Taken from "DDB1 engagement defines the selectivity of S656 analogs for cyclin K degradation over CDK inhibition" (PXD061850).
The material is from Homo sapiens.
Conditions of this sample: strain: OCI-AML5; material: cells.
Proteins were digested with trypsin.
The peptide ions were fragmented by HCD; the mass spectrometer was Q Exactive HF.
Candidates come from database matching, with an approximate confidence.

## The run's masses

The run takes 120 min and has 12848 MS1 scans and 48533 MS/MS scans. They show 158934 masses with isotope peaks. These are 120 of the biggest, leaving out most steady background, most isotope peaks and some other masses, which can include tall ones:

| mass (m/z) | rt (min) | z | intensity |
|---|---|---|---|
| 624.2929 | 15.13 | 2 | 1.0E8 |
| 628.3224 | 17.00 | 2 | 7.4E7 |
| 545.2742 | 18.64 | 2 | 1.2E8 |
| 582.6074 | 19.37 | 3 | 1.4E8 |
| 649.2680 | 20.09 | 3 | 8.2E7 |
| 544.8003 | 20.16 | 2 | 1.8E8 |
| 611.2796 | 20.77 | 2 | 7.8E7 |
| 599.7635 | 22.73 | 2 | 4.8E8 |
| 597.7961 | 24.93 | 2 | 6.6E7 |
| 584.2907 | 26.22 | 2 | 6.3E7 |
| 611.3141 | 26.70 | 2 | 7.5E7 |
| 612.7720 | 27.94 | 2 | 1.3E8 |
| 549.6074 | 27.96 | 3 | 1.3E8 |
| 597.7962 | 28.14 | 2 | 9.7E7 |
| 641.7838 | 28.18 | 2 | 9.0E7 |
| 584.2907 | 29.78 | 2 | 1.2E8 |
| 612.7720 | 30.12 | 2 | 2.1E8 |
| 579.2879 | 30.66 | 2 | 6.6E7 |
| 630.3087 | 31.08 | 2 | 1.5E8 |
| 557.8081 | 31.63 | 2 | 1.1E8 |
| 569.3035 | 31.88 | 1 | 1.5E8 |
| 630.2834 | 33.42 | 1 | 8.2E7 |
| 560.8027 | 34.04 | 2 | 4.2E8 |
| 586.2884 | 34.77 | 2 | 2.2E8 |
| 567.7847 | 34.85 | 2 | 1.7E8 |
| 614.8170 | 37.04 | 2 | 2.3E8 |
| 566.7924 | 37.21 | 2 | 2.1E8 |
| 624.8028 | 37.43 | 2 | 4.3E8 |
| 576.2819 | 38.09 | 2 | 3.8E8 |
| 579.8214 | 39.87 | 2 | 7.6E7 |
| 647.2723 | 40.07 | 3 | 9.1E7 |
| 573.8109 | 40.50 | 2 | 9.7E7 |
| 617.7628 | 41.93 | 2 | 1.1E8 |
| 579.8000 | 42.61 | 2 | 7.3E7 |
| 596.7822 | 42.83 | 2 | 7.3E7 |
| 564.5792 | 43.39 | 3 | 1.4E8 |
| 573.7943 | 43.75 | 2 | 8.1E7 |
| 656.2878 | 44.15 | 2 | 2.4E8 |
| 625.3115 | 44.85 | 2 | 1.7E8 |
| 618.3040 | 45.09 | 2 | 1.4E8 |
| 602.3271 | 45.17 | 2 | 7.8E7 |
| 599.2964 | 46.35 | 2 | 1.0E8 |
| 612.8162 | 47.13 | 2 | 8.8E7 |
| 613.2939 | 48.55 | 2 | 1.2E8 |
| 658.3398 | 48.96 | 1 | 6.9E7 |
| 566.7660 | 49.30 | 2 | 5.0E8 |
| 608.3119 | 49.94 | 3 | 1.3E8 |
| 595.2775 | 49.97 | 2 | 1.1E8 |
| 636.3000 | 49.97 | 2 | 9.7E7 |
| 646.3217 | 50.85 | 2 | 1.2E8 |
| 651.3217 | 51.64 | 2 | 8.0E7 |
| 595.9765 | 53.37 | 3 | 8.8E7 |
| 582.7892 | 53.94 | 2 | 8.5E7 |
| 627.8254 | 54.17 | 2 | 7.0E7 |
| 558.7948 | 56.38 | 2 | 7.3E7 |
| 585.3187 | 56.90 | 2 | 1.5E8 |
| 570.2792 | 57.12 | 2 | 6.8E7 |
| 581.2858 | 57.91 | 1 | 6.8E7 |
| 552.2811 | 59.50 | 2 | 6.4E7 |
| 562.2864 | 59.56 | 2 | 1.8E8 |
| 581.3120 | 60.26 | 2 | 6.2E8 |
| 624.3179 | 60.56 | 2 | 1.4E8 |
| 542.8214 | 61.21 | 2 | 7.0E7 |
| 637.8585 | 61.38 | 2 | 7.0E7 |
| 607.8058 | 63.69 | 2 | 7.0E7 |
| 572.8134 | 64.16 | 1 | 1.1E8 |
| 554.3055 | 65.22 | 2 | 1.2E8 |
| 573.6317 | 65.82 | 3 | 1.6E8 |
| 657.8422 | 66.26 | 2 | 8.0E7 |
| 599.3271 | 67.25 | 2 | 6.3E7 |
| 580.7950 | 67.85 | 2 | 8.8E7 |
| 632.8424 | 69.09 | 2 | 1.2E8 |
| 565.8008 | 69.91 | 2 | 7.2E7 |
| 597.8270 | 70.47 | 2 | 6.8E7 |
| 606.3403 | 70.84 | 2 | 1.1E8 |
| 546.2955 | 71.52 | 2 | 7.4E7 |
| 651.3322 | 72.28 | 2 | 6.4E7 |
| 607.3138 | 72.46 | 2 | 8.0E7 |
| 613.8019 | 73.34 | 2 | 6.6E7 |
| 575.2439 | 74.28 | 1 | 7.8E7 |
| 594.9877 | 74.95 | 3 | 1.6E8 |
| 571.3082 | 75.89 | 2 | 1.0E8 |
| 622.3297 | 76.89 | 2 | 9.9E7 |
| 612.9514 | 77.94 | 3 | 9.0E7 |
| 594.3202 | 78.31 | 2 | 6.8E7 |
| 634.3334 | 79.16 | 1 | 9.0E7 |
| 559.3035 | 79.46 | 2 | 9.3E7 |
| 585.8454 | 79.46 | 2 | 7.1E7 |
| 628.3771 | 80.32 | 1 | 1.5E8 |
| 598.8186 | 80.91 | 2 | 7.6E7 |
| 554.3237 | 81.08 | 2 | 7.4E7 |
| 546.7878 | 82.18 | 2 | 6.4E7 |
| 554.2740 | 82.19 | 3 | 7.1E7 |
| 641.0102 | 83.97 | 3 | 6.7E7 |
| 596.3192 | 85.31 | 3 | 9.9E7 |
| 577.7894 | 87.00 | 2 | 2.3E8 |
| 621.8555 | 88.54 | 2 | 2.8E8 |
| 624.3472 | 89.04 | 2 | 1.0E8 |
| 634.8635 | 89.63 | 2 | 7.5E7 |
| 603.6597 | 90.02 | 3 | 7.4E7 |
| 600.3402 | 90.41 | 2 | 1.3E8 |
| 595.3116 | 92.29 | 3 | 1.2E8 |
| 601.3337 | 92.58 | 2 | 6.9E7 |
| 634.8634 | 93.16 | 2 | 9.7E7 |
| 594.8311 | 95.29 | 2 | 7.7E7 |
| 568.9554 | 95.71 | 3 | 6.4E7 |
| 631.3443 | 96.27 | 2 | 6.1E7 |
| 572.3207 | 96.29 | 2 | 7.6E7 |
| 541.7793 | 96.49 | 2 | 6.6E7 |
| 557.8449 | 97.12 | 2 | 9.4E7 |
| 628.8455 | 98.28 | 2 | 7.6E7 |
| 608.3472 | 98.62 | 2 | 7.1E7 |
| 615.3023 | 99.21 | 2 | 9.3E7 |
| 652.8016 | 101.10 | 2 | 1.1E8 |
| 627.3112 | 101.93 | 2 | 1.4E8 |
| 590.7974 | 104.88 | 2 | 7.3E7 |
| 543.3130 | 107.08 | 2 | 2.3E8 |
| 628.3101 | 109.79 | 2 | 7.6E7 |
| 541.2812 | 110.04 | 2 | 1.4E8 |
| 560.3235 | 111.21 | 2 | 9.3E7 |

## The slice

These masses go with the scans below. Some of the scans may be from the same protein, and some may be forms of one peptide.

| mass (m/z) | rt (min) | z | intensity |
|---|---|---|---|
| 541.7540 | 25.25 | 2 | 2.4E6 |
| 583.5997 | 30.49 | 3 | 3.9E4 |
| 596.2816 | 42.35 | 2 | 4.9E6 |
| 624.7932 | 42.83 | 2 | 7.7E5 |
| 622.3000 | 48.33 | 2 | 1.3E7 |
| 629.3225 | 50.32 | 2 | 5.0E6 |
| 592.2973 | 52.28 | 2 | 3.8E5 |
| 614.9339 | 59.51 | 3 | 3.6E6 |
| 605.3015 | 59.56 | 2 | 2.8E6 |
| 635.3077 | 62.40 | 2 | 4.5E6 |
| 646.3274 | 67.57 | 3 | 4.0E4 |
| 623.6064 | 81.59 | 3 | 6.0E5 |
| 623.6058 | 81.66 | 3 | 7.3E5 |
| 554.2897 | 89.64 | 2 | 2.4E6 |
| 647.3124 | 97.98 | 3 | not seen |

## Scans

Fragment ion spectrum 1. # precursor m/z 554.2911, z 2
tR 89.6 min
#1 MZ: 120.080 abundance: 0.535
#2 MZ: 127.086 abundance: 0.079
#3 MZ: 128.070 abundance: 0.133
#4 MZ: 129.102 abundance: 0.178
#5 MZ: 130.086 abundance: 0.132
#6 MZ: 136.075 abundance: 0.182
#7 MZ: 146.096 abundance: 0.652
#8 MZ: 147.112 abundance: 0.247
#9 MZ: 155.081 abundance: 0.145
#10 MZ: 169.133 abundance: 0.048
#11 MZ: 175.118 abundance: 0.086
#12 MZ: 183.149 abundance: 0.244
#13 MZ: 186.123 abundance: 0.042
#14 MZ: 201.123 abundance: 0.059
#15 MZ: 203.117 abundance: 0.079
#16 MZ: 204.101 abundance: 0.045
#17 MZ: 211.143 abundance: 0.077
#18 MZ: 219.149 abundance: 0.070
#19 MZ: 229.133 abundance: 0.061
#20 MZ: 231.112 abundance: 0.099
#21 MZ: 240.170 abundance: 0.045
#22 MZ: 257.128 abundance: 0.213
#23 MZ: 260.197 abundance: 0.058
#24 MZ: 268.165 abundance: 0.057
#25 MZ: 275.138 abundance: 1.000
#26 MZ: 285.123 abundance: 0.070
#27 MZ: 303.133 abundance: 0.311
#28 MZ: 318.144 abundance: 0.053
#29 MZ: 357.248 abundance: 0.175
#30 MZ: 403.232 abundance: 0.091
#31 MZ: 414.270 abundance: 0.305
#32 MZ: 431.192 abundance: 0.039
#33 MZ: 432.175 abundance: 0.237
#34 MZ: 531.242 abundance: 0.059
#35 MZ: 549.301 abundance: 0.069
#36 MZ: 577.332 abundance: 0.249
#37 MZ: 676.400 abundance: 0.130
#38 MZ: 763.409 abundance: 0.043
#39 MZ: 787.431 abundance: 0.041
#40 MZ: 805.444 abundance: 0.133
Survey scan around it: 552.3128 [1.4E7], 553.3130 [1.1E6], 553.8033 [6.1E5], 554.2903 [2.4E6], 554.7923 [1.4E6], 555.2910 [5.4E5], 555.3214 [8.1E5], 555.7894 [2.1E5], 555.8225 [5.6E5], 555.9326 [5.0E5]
Candidate: [Delta:H(2)C(2)]-EFEVYGPIK
Confidence in the match: fairly confident, 90%
Not ruled out: none in contention
From: U1 small nuclear ribonucleoprotein 70 kDa (SNRNP70, P08621)
Matched peaks:
120.080	immonium F
127.086	internal GP-28
128.070	a(1)
129.102	y(1)-18
130.086	y(1)-17
136.075	immonium Y
147.112	y(1)
155.081	internal GP
183.149	internal PI-28
211.143	internal PI
260.197	y(2)
268.165	internal GPI
275.138	a(2)
285.123	b(2)-18
303.133	b(2)
318.144	internal YGP
357.248	y(3)
414.270	y(4)
432.175	b(3)
531.242	b(4)
577.332	y(5)
676.400	y(6)
787.431	y(7)-18
805.444	y(7)

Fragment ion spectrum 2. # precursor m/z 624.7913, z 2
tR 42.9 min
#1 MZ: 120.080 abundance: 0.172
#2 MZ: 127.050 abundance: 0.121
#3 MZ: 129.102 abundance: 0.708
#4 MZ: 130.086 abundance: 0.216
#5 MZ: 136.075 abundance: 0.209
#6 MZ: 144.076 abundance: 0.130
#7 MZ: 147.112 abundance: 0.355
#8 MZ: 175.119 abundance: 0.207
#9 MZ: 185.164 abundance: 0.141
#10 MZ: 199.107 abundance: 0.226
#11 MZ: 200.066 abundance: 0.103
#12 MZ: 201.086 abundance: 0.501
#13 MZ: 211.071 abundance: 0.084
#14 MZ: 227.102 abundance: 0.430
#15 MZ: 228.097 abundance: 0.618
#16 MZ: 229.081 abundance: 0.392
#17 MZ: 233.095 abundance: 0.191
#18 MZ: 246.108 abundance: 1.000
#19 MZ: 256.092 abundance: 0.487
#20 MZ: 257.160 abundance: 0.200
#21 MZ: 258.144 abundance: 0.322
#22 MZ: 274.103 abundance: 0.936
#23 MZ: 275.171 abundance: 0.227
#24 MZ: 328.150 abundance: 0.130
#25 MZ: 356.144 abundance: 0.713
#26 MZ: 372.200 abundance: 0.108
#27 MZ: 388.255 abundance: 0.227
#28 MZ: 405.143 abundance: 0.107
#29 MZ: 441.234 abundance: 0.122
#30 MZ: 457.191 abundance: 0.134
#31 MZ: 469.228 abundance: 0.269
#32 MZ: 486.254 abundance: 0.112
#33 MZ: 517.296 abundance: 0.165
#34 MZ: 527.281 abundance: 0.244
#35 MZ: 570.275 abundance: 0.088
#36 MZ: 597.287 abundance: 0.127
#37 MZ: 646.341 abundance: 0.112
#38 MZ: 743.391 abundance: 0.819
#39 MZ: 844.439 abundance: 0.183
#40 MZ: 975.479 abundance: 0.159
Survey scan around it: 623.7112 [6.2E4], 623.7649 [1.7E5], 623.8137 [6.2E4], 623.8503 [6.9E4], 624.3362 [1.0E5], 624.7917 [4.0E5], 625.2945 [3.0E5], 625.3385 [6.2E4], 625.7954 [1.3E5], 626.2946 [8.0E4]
Candidate: [Carbamidomethyl]-SEMTPEELQK
Confidence in the match: leaning, 75%
Not ruled out: none in contention
From: Small nuclear ribonucleoprotein Sm D2 (SNRPD2, P62316), if the peptide is right
Matched peaks:
129.102	y(1)-18
130.086	y(1)-17
147.112	y(1)
199.107	internal TP
227.102	internal PE
233.095	internal MT
246.108	a(2)
256.092	b(2)-18
257.160	y(2)-18
258.144	y(2)-17
274.103	b(2)
275.171	y(2)
328.150	internal TPE
356.144	internal PEE
372.200	y(6)^2
388.255	y(3)
405.143	b(3)
457.191	internal TPEE
469.228	internal PEEL
517.296	y(4)
597.287	internal PEELQ
646.341	y(5)
743.391	y(6)
844.439	y(7)
975.479	y(8)

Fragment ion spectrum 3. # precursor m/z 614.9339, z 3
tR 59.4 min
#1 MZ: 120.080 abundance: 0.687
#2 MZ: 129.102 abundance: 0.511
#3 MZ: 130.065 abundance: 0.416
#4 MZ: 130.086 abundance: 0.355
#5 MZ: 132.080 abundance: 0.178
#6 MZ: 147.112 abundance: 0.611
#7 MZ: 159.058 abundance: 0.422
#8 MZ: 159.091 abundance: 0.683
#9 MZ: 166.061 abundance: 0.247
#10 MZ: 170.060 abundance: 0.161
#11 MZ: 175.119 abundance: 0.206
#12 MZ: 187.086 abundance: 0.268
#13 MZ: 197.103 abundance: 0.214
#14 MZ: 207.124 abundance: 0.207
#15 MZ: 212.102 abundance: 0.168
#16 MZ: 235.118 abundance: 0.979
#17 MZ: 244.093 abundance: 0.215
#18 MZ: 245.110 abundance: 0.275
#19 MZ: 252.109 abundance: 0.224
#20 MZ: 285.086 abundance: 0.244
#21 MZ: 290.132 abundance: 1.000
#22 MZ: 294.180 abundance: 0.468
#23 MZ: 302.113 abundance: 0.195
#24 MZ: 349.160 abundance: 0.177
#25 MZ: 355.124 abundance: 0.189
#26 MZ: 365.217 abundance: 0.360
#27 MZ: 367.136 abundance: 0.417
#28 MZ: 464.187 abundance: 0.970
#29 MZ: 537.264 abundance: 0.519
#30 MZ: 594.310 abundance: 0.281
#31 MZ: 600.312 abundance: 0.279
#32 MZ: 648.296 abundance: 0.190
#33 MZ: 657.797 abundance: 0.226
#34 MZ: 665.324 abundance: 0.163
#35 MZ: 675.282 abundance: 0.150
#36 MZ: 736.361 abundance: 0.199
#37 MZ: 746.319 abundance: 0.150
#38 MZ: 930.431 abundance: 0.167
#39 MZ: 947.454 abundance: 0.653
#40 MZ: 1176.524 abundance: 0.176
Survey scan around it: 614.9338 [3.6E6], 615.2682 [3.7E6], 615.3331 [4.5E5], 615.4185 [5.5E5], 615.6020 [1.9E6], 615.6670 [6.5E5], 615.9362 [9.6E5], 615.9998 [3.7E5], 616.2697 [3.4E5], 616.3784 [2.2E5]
Candidate: MWDPHNDPNAQGDAFK
Confidence in the match: confident, 98%
Not ruled out: none in contention
From: U1 small nuclear ribonucleoprotein 70 kDa (SNRNP70, P08621)
Matched peaks:
120.080	immonium F
129.102	y(1)-18
130.086	y(1)-17
147.112	y(1)
159.091	immonium W
207.124	internal PH-28
212.102	internal PN
235.118	internal PH
244.093	internal GDA
252.109	internal HN
290.132	a(2)
294.180	y(2)
302.113	internal WD
349.160	internal PHN
365.217	y(3)
367.136	internal HND
464.187	internal DPHN
537.264	y(5)
648.296	y(6)-17
665.324	y(6)
675.282	internal PHNDPN
736.361	y(7)
930.431	y(9)-17
947.454	y(9)
1176.524	y(11)

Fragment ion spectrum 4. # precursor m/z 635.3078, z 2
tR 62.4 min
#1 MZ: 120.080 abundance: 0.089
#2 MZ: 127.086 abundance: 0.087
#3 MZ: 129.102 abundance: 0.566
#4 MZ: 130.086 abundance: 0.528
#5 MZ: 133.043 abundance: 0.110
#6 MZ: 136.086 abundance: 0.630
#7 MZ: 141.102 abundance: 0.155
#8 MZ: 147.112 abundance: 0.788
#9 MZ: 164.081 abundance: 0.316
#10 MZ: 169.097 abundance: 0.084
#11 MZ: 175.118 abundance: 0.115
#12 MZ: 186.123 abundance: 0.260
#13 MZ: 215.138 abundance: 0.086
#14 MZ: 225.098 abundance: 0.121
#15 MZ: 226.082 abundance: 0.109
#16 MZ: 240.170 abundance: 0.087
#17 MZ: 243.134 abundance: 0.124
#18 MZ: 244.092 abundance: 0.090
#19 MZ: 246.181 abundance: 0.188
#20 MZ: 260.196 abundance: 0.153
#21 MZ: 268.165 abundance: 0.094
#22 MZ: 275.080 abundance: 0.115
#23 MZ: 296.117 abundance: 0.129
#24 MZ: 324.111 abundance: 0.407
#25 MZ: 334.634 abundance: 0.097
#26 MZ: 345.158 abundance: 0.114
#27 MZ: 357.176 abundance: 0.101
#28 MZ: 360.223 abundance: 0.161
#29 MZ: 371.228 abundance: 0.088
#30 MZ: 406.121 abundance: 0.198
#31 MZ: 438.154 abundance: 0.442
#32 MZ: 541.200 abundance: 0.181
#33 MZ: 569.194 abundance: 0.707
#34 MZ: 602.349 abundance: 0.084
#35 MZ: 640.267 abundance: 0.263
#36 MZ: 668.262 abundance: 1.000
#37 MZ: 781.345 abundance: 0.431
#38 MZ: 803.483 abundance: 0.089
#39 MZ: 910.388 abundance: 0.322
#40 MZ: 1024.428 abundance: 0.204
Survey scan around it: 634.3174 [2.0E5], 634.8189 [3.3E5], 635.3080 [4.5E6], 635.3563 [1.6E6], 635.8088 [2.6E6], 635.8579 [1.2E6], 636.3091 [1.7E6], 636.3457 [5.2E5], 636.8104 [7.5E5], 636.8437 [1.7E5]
Candidate: [Delta:H(2)C(2)]-HC[Carbamidomethyl]NMVLENVK
Confidence in the match: fairly confident, 90%
Not ruled out: none in contention
From: Small nuclear ribonucleoprotein Sm D2 (SNRPD2, P62316)
Matched peaks:
129.102	y(1)-18
130.086	y(1)-17
133.043	immonium C(cam)
136.086	a(1)
147.112	y(1)
164.081	b(1)
215.138	internal LE-28
226.082	internal EN-18
243.134	internal LE
244.092	internal EN
246.181	y(2)
275.080	internal C[Carbamidomethyl]N
296.117	a(2)
324.111	b(2)
334.634	b(5)^2
345.158	internal NMV
357.176	internal LEN
360.223	y(3)
406.121	internal C[Carbamidomethyl]NM
438.154	b(3)
541.200	a(4)
569.194	b(4)
602.349	y(5)
640.267	a(5)
668.262	b(5)
781.345	b(6)
910.388	b(7)
1024.428	b(8)

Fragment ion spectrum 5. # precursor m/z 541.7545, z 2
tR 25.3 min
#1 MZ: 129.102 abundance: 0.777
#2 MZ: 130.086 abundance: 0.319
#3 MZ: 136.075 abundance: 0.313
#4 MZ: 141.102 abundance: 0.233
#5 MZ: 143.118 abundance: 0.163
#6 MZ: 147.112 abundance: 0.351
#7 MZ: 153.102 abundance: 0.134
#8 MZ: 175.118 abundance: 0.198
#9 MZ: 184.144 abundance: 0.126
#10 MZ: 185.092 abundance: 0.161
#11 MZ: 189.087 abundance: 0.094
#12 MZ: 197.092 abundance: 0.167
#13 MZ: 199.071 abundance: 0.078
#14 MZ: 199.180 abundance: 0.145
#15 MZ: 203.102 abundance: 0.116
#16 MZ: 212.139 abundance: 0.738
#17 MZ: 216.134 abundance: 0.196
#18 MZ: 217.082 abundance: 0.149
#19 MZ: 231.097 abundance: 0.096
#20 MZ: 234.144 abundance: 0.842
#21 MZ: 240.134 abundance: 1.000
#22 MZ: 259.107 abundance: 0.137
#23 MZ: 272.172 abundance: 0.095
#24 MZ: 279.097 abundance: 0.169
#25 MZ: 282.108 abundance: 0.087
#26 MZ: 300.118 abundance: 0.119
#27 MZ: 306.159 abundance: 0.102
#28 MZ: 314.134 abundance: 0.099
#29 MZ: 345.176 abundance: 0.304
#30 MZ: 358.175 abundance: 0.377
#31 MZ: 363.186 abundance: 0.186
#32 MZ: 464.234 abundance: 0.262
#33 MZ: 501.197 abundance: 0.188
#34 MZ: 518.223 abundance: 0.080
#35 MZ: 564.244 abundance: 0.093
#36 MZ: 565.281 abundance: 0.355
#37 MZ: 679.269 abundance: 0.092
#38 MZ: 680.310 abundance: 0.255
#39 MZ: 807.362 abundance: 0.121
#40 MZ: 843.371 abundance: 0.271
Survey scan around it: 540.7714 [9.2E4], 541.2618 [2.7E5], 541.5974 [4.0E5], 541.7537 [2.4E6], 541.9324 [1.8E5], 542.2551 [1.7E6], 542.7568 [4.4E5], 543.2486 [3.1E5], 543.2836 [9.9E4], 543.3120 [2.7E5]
Candidate: [Delta:H(2)C(2)]-VNYDTTESK
Confidence in the match: fairly confident, 90%
Not ruled out: none in contention
From: U1 small nuclear ribonucleoprotein 70 kDa (SNRNP70, P08621)
Matched peaks:
129.102	y(1)-18
130.086	y(1)-17
136.075	immonium Y
147.112	y(1)
185.092	internal TT-18
189.087	internal DT-28
199.071	internal DT-18
203.102	internal TT
212.139	a(2)
216.134	y(2)-18
217.082	internal DT
231.097	internal TE
234.144	y(2)
240.134	b(2)
279.097	internal YD
345.176	y(3)-18
363.186	y(3)
464.234	y(4)
501.197	b(4)-17
518.223	b(4)
565.281	y(5)
680.310	y(6)
843.371	y(7)

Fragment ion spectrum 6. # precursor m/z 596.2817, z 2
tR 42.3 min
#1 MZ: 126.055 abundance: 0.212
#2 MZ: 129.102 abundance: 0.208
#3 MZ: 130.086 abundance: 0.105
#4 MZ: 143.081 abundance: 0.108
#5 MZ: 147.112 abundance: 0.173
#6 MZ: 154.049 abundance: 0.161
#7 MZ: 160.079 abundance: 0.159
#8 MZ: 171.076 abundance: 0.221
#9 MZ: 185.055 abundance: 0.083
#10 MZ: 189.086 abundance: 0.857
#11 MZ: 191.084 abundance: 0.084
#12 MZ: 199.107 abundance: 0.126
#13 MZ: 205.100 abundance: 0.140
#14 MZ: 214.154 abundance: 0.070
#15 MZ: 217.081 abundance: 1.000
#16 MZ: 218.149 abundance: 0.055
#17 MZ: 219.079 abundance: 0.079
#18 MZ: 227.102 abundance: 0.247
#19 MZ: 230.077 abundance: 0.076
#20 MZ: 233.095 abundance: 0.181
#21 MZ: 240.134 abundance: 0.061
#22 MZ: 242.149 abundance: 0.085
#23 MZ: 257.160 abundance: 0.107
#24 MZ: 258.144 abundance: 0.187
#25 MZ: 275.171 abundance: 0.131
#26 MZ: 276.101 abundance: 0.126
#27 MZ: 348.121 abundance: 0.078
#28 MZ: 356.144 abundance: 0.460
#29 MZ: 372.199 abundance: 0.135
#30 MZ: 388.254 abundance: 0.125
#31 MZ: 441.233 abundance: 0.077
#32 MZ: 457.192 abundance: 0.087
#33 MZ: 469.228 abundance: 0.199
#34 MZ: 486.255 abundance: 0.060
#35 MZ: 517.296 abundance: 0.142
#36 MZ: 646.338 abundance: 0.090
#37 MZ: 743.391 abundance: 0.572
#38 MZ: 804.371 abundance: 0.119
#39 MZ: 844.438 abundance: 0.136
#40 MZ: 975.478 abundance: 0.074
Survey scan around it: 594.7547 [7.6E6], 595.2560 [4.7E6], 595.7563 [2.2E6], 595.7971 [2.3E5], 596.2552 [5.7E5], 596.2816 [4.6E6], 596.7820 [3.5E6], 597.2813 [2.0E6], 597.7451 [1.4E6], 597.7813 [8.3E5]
Candidate: SEMTPEELQK
Confidence in the match: confident, 99%
Not ruled out: none in contention
From: Small nuclear ribonucleoprotein Sm D2 (SNRPD2, P62316)
Matched peaks:
129.102	y(1)-18
130.086	y(1)-17
147.112	y(1)
189.086	a(2)
199.107	internal TP
205.100	internal MT-28
214.154	internal LQ-28
217.081	b(2)
227.102	internal PE
233.095	internal MT
242.149	internal LQ
257.160	y(2)-18
258.144	y(2)-17
275.171	y(2)
348.121	b(3)
356.144	internal PEE
372.199	y(6)^2
388.254	y(3)
457.192	internal TPEE
469.228	internal PEEL
517.296	y(4)
646.338	y(5)
743.391	y(6)
844.438	y(7)
975.478	y(8)

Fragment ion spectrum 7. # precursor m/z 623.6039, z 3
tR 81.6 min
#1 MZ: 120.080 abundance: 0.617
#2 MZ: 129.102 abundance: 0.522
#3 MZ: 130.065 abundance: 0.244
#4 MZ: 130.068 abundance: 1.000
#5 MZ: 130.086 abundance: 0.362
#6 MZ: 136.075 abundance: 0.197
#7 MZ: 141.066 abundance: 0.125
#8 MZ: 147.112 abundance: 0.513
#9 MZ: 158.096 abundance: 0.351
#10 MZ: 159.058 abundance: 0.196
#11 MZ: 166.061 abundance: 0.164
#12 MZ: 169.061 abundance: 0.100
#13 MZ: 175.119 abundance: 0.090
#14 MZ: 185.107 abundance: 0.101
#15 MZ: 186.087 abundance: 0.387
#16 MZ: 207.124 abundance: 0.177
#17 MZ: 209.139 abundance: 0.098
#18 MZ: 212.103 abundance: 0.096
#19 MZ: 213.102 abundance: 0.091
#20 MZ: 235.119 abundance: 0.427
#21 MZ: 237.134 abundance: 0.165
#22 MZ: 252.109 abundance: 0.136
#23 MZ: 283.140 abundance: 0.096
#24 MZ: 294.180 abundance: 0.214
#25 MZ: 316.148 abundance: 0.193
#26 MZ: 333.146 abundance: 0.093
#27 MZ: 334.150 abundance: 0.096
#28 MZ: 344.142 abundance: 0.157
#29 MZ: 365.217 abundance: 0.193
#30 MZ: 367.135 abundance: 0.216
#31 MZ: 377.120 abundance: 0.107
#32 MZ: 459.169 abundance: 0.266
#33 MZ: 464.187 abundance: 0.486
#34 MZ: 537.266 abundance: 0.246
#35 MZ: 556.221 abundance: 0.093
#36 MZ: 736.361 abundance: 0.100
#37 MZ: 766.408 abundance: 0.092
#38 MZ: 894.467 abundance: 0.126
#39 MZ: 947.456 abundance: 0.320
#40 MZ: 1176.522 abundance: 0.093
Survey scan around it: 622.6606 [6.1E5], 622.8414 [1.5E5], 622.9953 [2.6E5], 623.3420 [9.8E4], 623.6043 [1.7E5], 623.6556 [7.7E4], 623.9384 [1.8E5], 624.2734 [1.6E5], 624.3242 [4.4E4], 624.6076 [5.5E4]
Compared with scan 3, the neutral mass is about 26.01 Da heavier. The peaks in common include that scan's y(1), y(2), y(3), y(5), y(7), y(9) and y(11).
Candidate: [Delta:H(2)C(2)]-MWDPHNDPNAQGDAFK
Confidence in the match: fairly confident, 90%
Not ruled out: none in contention
From: U1 small nuclear ribonucleoprotein 70 kDa (SNRNP70, P08621)
Matched peaks:
120.080	immonium F
129.102	y(1)-18
130.068	a(1)
130.086	y(1)-17
147.112	y(1)
186.087	internal NA
207.124	internal PH-28
212.103	internal PN
235.119	internal PH
252.109	internal HN
283.140	internal PNA
294.180	y(2)
316.148	a(2)
344.142	b(2)
365.217	y(3)
367.135	internal HND
459.169	b(3)
464.187	internal DPHN
537.266	y(5)
556.221	b(4)
736.361	y(7)
947.456	y(9)
1176.522	y(11)

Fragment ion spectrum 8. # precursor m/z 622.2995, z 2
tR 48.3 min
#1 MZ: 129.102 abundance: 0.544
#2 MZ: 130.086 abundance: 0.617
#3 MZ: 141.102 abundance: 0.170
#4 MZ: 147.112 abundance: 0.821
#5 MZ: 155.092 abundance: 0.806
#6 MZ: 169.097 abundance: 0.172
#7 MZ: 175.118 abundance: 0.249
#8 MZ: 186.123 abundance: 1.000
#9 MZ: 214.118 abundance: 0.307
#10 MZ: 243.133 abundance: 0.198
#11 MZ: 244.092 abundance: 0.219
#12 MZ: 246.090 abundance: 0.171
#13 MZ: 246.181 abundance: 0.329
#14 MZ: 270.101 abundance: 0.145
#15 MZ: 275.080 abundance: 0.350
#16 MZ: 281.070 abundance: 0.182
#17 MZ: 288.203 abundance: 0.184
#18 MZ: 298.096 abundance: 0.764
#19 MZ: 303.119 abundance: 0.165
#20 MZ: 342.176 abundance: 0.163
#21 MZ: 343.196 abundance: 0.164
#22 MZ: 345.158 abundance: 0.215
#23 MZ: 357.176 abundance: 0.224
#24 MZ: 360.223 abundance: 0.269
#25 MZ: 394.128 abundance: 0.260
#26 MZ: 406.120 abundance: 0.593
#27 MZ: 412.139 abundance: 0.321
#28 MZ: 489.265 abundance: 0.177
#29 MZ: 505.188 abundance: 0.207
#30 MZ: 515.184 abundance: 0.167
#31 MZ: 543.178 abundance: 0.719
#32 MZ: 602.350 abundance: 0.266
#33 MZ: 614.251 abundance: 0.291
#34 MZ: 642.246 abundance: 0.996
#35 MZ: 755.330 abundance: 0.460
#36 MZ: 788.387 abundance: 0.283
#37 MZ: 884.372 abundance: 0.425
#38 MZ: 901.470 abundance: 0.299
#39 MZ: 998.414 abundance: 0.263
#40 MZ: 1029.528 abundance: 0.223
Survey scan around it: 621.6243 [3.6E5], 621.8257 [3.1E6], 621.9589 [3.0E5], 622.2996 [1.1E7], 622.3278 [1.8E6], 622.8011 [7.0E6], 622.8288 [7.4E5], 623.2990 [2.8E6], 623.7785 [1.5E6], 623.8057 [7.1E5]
Against scan 4, this peptide measures about 26.02 Da lighter. The peaks in common include that scan's y(1), y(2), y(3) and y(5). Shifted by that mass: scan 4's b(2) to 298.096, b(3) to 412.139, b(4) to 543.178, b(5) to 642.246, b(6) to 755.330.
Candidate: HC[Carbamidomethyl]NMVLENVK
Confidence in the match: confident, 99%
Not ruled out: none in contention
From: Small nuclear ribonucleoprotein Sm D2 (SNRPD2, P62316)
Matched peaks:
129.102	y(1)-18
130.086	y(1)-17
147.112	y(1)
186.123	internal NV-28
214.118	internal NV
243.133	internal LE
244.092	internal EN
246.090	internal NM
246.181	y(2)
270.101	a(2)
275.080	internal C[Carbamidomethyl]N
298.096	b(2)
343.196	y(3)-17
345.158	internal NMV
357.176	internal LEN
360.223	y(3)
394.128	b(3)-18
406.120	internal C[Carbamidomethyl]NM
412.139	b(3)
489.265	y(4)
505.188	internal C[Carbamidomethyl]NMV
515.184	a(4)
543.178	b(4)
602.350	y(5)
614.251	a(5)
642.246	b(5)
755.330	b(6)
884.372	b(7)
998.414	b(8)

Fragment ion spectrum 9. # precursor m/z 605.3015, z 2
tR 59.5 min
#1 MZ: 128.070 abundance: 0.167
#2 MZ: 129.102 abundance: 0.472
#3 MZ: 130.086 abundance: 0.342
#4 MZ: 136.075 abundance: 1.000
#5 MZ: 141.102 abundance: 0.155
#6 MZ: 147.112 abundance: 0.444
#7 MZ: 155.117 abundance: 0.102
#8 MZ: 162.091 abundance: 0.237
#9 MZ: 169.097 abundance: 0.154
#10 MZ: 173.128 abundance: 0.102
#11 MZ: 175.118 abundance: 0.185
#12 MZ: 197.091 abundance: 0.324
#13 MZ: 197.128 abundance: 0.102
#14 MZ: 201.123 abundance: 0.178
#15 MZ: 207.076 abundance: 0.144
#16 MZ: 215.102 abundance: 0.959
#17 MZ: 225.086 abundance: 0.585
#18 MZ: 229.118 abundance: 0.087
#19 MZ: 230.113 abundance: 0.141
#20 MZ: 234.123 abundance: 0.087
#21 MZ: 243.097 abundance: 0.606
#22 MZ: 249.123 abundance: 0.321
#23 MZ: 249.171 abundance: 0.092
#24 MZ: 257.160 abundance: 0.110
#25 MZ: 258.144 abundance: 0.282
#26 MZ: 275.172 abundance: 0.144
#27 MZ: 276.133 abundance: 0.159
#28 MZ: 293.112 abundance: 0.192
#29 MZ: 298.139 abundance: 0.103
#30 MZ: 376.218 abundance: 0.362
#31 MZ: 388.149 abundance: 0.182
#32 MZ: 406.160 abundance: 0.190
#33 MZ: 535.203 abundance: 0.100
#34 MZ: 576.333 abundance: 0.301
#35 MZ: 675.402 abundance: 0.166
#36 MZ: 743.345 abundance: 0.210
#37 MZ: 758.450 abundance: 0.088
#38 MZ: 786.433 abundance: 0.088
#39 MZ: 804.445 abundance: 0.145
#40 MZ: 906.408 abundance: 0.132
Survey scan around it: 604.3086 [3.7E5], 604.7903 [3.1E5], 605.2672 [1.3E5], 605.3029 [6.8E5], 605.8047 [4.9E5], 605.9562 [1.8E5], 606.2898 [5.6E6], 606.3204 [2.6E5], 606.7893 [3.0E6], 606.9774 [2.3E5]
Candidate: [Delta:H(2)C(2)]-ESYEVSLTQK
Confidence in the match: fairly confident, 90%
Not ruled out: none in contention
From: OCIA domain-containing protein 1 (OCIAD1, Q9NX40)
Matched peaks:
128.070	a(1)
129.102	y(1)-18
130.086	y(1)-17
136.075	immonium Y
147.112	y(1)
173.128	internal SL-28
201.123	internal SL
215.102	a(2)
225.086	b(2)-18
229.118	internal EV
230.113	internal TQ
243.097	b(2)
257.160	y(2)-18
258.144	y(2)-17
275.172	y(2)
293.112	internal YE
376.218	y(3)
388.149	b(3)-18
406.160	b(3)
535.203	b(4)
576.333	y(5)
675.402	y(6)
786.433	y(7)-18
804.445	y(7)

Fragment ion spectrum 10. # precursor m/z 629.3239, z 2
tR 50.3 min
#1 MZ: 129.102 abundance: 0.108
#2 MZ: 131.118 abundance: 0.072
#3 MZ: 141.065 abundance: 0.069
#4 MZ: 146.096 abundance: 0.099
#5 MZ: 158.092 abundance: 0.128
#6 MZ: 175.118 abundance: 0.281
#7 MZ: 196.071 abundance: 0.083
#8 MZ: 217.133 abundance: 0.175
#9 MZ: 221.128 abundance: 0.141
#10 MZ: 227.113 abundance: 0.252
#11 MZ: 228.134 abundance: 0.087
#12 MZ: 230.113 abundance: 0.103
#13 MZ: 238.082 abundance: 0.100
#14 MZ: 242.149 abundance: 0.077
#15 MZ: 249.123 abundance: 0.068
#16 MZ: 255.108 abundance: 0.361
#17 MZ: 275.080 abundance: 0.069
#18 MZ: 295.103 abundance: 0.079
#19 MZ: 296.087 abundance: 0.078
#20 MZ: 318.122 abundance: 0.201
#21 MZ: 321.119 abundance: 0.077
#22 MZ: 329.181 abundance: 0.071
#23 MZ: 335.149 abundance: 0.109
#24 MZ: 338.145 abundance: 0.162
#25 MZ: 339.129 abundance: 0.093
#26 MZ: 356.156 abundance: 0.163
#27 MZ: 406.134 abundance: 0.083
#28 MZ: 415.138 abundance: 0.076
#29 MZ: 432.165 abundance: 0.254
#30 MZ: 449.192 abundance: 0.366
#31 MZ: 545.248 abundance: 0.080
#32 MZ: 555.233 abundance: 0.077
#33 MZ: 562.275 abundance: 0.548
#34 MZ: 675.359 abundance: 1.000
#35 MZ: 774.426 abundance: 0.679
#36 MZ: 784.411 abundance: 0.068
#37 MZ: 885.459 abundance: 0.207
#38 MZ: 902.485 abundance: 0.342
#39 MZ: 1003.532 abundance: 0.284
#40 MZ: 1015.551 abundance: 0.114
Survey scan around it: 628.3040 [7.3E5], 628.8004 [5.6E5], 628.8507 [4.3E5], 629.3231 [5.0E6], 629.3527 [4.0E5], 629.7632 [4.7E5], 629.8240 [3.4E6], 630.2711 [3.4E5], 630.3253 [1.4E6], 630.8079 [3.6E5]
Candidate: [Delta:H(2)C(2)]-NNTQVLINC[Carbamidomethyl]R
Confidence in the match: fairly confident, 90%
Not ruled out: none in contention
From: Small nuclear ribonucleoprotein Sm D2 (SNRPD2, P62316)
Matched peaks:
141.065	b(1)
158.092	y(1)-17
175.118	y(1)
227.113	a(2)
228.134	internal QV
230.113	internal TQ
238.082	b(2)-17
255.108	b(2)
275.080	internal NC[Carbamidomethyl]
318.122	y(2)-17
329.181	internal TQV
335.149	y(2)
338.145	b(3)-18
339.129	b(3)-17
356.156	b(3)
432.165	y(3)-17
449.192	y(3)
545.248	y(4)-17
562.275	y(4)
675.359	y(5)
774.426	y(6)
885.459	y(7)-17
902.485	y(7)
1003.532	y(8)

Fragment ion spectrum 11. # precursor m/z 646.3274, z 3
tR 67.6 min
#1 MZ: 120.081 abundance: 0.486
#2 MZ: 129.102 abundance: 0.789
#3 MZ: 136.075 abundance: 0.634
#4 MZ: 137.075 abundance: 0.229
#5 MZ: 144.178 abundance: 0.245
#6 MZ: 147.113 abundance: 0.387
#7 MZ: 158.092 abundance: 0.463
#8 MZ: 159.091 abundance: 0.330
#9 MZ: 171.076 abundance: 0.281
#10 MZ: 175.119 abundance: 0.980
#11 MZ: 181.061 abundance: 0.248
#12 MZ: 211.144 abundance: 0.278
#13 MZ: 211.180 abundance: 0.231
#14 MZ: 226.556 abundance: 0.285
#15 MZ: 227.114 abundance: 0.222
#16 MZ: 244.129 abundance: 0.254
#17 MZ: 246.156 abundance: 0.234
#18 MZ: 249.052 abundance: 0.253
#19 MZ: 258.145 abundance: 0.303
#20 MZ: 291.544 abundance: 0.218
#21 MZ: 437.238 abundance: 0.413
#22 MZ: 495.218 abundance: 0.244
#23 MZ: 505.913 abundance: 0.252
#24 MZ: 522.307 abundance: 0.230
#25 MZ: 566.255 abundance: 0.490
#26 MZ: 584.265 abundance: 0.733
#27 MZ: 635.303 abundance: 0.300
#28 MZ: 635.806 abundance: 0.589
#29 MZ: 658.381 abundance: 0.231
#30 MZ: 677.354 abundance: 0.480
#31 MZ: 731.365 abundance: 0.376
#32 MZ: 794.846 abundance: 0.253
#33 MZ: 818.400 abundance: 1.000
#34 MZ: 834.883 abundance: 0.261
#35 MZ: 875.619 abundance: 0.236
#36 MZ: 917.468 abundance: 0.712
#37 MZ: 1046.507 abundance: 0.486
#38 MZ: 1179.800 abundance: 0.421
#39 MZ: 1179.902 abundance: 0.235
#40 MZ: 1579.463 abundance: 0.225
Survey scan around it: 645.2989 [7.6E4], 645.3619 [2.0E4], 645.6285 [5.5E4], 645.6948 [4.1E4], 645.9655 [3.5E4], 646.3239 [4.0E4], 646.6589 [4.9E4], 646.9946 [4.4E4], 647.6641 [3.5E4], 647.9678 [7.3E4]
Candidate: QSEPAAPPLEVSEEQVAR
Confidence in the match: fairly confident, 90%
Not ruled out: none in contention
From: Ubiquitin-associated domain-containing protein 2 (UBAC2, Q8NBM4)
Matched peaks:
158.092	y(1)-17
175.119	y(1)
246.156	y(2)
437.238	internal PPLE
495.218	b(5)-18
566.255	b(6)-18
584.265	b(6)
677.354	y(12)^2
731.365	y(6)
818.400	y(7)
917.468	y(8)
1046.507	y(9)

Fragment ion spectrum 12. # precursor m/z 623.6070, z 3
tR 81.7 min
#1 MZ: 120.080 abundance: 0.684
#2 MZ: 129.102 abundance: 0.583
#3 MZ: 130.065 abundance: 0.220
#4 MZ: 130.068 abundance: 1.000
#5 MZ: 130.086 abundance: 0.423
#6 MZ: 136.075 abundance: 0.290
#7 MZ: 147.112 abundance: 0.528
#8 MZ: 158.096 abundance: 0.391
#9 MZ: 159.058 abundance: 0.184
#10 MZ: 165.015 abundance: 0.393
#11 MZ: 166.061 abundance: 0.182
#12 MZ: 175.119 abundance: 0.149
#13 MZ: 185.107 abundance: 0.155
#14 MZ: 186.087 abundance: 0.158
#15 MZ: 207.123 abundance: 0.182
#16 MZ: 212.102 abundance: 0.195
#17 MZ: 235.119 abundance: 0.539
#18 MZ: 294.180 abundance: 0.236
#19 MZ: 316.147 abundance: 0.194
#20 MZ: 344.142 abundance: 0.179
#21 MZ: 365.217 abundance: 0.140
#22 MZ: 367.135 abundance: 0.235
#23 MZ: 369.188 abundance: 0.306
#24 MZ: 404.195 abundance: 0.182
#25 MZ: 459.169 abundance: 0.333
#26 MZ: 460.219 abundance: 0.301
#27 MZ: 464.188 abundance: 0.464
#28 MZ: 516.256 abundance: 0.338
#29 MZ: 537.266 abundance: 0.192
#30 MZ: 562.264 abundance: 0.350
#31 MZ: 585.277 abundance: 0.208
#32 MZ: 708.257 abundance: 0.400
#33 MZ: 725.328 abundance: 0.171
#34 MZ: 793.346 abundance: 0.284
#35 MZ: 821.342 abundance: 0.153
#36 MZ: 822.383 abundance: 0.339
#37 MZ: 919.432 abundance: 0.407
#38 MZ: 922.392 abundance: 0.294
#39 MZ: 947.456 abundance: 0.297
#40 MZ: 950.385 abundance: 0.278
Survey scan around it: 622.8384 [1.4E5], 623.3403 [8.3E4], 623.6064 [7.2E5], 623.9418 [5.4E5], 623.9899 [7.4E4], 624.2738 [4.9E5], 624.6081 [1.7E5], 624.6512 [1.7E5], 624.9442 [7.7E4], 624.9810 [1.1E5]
Candidate: [Delta:H(2)C(2)]-MWDPHNDPNAQGDAFK
Confidence in the match: tentative, 40%
Not ruled out: none in contention
From: U1 small nuclear ribonucleoprotein 70 kDa (SNRNP70, P08621), if the peptide is right
Matched peaks:
120.080	immonium F
129.102	y(1)-18
130.068	a(1)
130.086	y(1)-17
147.112	y(1)
294.180	y(2)
316.147	a(2)
344.142	b(2)
365.217	y(3)
367.135	internal HND
459.169	b(3)
464.188	internal DPHN
537.266	y(5)
947.456	y(9)

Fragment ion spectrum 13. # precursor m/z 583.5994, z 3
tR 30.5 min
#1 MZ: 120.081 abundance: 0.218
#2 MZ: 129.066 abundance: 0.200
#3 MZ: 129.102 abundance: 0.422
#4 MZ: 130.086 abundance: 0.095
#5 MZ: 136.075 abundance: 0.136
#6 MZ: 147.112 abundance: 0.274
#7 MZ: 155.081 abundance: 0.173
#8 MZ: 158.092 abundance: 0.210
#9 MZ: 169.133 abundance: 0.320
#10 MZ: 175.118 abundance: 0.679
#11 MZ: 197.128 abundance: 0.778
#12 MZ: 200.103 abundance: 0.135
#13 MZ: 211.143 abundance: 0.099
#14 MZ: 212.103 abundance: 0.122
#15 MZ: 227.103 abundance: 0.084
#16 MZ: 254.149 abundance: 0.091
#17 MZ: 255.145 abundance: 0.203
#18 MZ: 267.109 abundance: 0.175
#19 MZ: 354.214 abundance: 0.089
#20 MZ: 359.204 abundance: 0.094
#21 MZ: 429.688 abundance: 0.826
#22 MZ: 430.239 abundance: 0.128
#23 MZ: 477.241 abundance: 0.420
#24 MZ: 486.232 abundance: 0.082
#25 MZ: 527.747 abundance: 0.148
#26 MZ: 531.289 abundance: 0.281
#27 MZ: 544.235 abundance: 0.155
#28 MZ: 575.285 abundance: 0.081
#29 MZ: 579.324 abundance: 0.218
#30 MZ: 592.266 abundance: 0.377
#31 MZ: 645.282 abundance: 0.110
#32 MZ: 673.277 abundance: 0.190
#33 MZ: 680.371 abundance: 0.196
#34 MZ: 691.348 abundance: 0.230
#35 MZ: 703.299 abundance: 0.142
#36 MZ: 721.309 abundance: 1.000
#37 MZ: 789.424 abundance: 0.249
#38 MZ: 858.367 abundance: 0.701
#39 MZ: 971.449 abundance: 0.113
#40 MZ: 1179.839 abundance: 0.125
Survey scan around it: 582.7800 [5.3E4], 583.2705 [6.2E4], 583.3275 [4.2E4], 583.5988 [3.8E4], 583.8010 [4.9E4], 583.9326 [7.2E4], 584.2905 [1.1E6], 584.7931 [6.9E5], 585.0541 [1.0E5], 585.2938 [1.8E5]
Candidate: REEEEQQEGGFASPR
Confidence in the match: fairly confident, 90%
Not ruled out: none in contention
From: E3 ubiquitin-protein ligase UHRF1 (UHRF1, Q96T88)
Matched peaks:
120.081	immonium F
158.092	y(1)-17
175.118	y(1)
255.145	y(2)-17
359.204	y(3)
430.239	y(4)
544.235	b(4)
645.282	a(5)
673.277	b(5)
691.348	y(7)

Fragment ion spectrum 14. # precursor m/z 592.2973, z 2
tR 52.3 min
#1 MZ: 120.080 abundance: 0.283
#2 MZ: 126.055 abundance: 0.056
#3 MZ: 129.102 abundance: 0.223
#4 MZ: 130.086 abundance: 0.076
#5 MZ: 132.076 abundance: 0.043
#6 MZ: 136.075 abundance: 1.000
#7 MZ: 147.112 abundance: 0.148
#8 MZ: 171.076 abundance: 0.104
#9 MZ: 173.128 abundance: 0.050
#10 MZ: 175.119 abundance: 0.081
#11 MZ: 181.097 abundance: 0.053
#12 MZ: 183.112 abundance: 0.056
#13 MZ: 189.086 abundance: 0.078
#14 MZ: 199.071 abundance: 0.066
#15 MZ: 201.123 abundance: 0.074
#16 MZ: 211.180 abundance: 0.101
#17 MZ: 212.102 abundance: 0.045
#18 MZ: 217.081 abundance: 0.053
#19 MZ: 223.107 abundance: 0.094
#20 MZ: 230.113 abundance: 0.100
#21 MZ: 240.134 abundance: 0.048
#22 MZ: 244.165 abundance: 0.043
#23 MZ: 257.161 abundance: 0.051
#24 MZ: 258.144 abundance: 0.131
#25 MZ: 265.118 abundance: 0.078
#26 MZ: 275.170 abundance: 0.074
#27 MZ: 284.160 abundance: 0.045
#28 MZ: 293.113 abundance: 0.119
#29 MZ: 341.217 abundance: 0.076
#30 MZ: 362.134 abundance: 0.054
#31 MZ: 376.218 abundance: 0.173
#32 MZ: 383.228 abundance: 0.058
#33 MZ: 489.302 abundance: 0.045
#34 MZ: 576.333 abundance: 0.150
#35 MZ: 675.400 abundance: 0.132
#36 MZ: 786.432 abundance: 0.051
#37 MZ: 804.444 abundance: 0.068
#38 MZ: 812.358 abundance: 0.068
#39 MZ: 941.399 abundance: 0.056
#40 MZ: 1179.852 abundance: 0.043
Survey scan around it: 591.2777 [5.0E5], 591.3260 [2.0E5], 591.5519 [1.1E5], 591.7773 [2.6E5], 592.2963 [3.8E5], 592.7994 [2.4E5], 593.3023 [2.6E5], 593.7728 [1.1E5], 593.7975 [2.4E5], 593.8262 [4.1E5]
Relative to scan 9, this peptide measures about 26.01 Da lighter. Recurring here: scan 9's y(1), y(2), y(3), y(5), y(6) and y(7). Moved by the same mass: scan 9's b(2) to 217.081.
Candidate: ESYEVSLTQK
Confidence in the match: confident, 99%
Not ruled out: none in contention
From: OCIA domain-containing protein 1 (OCIAD1, Q9NX40)
Matched peaks:
129.102	y(1)-18
130.086	y(1)-17
136.075	immonium Y
147.112	y(1)
173.128	internal SL-28
183.112	internal SL-18
189.086	a(2)
199.071	b(2)-18
201.123	internal SL
212.102	internal TQ-18
217.081	b(2)
230.113	internal TQ
257.161	y(2)-18
258.144	y(2)-17
265.118	internal YE-28
275.170	y(2)
293.113	internal YE
362.134	b(3)-18
376.218	y(3)
489.302	y(4)
576.333	y(5)
675.400	y(6)
786.432	y(7)-18
804.444	y(7)

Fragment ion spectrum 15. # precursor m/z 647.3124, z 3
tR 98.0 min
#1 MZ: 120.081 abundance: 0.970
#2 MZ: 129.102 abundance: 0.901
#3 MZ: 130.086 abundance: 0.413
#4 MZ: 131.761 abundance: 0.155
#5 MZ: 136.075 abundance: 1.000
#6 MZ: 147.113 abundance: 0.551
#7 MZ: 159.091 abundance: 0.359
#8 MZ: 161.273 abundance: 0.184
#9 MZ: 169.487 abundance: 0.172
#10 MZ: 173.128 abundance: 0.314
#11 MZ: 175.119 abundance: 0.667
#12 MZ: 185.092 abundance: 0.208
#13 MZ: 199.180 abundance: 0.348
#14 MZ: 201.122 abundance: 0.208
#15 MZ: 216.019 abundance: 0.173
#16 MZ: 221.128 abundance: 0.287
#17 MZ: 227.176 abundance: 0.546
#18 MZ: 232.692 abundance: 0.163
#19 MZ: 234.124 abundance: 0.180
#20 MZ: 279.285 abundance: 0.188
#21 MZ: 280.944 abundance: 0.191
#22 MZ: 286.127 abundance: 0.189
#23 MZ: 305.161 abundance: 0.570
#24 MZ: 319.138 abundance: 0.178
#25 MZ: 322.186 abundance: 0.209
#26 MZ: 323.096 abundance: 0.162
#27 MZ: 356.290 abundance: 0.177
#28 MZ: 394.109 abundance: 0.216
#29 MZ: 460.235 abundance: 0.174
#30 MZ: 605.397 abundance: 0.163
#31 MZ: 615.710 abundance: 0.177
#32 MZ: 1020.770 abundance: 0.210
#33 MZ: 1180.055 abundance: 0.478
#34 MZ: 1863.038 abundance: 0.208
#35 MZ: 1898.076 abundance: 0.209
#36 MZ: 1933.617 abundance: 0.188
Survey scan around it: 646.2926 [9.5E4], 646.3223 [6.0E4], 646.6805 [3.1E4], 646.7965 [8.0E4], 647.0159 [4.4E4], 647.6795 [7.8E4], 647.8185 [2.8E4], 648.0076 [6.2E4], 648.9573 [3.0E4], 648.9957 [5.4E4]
Candidate: unassigned

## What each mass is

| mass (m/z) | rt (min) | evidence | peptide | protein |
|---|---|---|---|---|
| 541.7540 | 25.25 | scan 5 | [Delta:H(2)C(2)]-VNYDTTESK | SNRNP70 |
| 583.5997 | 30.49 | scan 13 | REEEEQQEGGFASPR | UHRF1 |
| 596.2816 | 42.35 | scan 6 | SEMTPEELQK | SNRPD2 |
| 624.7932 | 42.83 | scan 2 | [Carbamidomethyl]-SEMTPEELQK (uncertain) | SNRPD2, if the peptide is right |
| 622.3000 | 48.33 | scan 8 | HC[Carbamidomethyl]NMVLENVK | SNRPD2 |
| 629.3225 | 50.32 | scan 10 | [Delta:H(2)C(2)]-NNTQVLINC[Carbamidomethyl]R | SNRPD2 |
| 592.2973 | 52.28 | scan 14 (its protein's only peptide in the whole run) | ESYEVSLTQK | OCIAD1 (rests on one peptide) |
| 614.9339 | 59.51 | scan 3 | MWDPHNDPNAQGDAFK | SNRNP70 |
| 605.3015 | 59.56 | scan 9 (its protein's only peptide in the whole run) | [Delta:H(2)C(2)]-ESYEVSLTQK | OCIAD1 (rests on one peptide) |
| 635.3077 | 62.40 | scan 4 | [Delta:H(2)C(2)]-HC[Carbamidomethyl]NMVLENVK | SNRPD2 |
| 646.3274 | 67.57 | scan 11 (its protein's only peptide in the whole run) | QSEPAAPPLEVSEEQVAR | UBAC2 (rests on one peptide) |
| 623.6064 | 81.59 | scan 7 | [Delta:H(2)C(2)]-MWDPHNDPNAQGDAFK | SNRNP70 |
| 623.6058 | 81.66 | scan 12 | [Delta:H(2)C(2)]-MWDPHNDPNAQGDAFK (only a guess) | SNRNP70, if the peptide is right |
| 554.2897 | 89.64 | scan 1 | [Delta:H(2)C(2)]-EFEVYGPIK | SNRNP70 |
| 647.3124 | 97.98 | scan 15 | not assigned | - |

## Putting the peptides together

- Scans 1, 3, 5 and 7: 3 peptides of U1 small nuclear ribonucleoprotein 70 kDa (SNRNP70, P08621). These scans cover residues 88-103, 110-118 and 122-130 of its 437 residues. Scan 12 may belong here too.
- Scans 4, 6, 8 and 10: 3 peptides of Small nuclear ribonucleoprotein Sm D2 (SNRPD2, P62316). These scans cover residues 9-18, 38-47 and 62-71 of its 118 residues. Scan 2 may belong here too.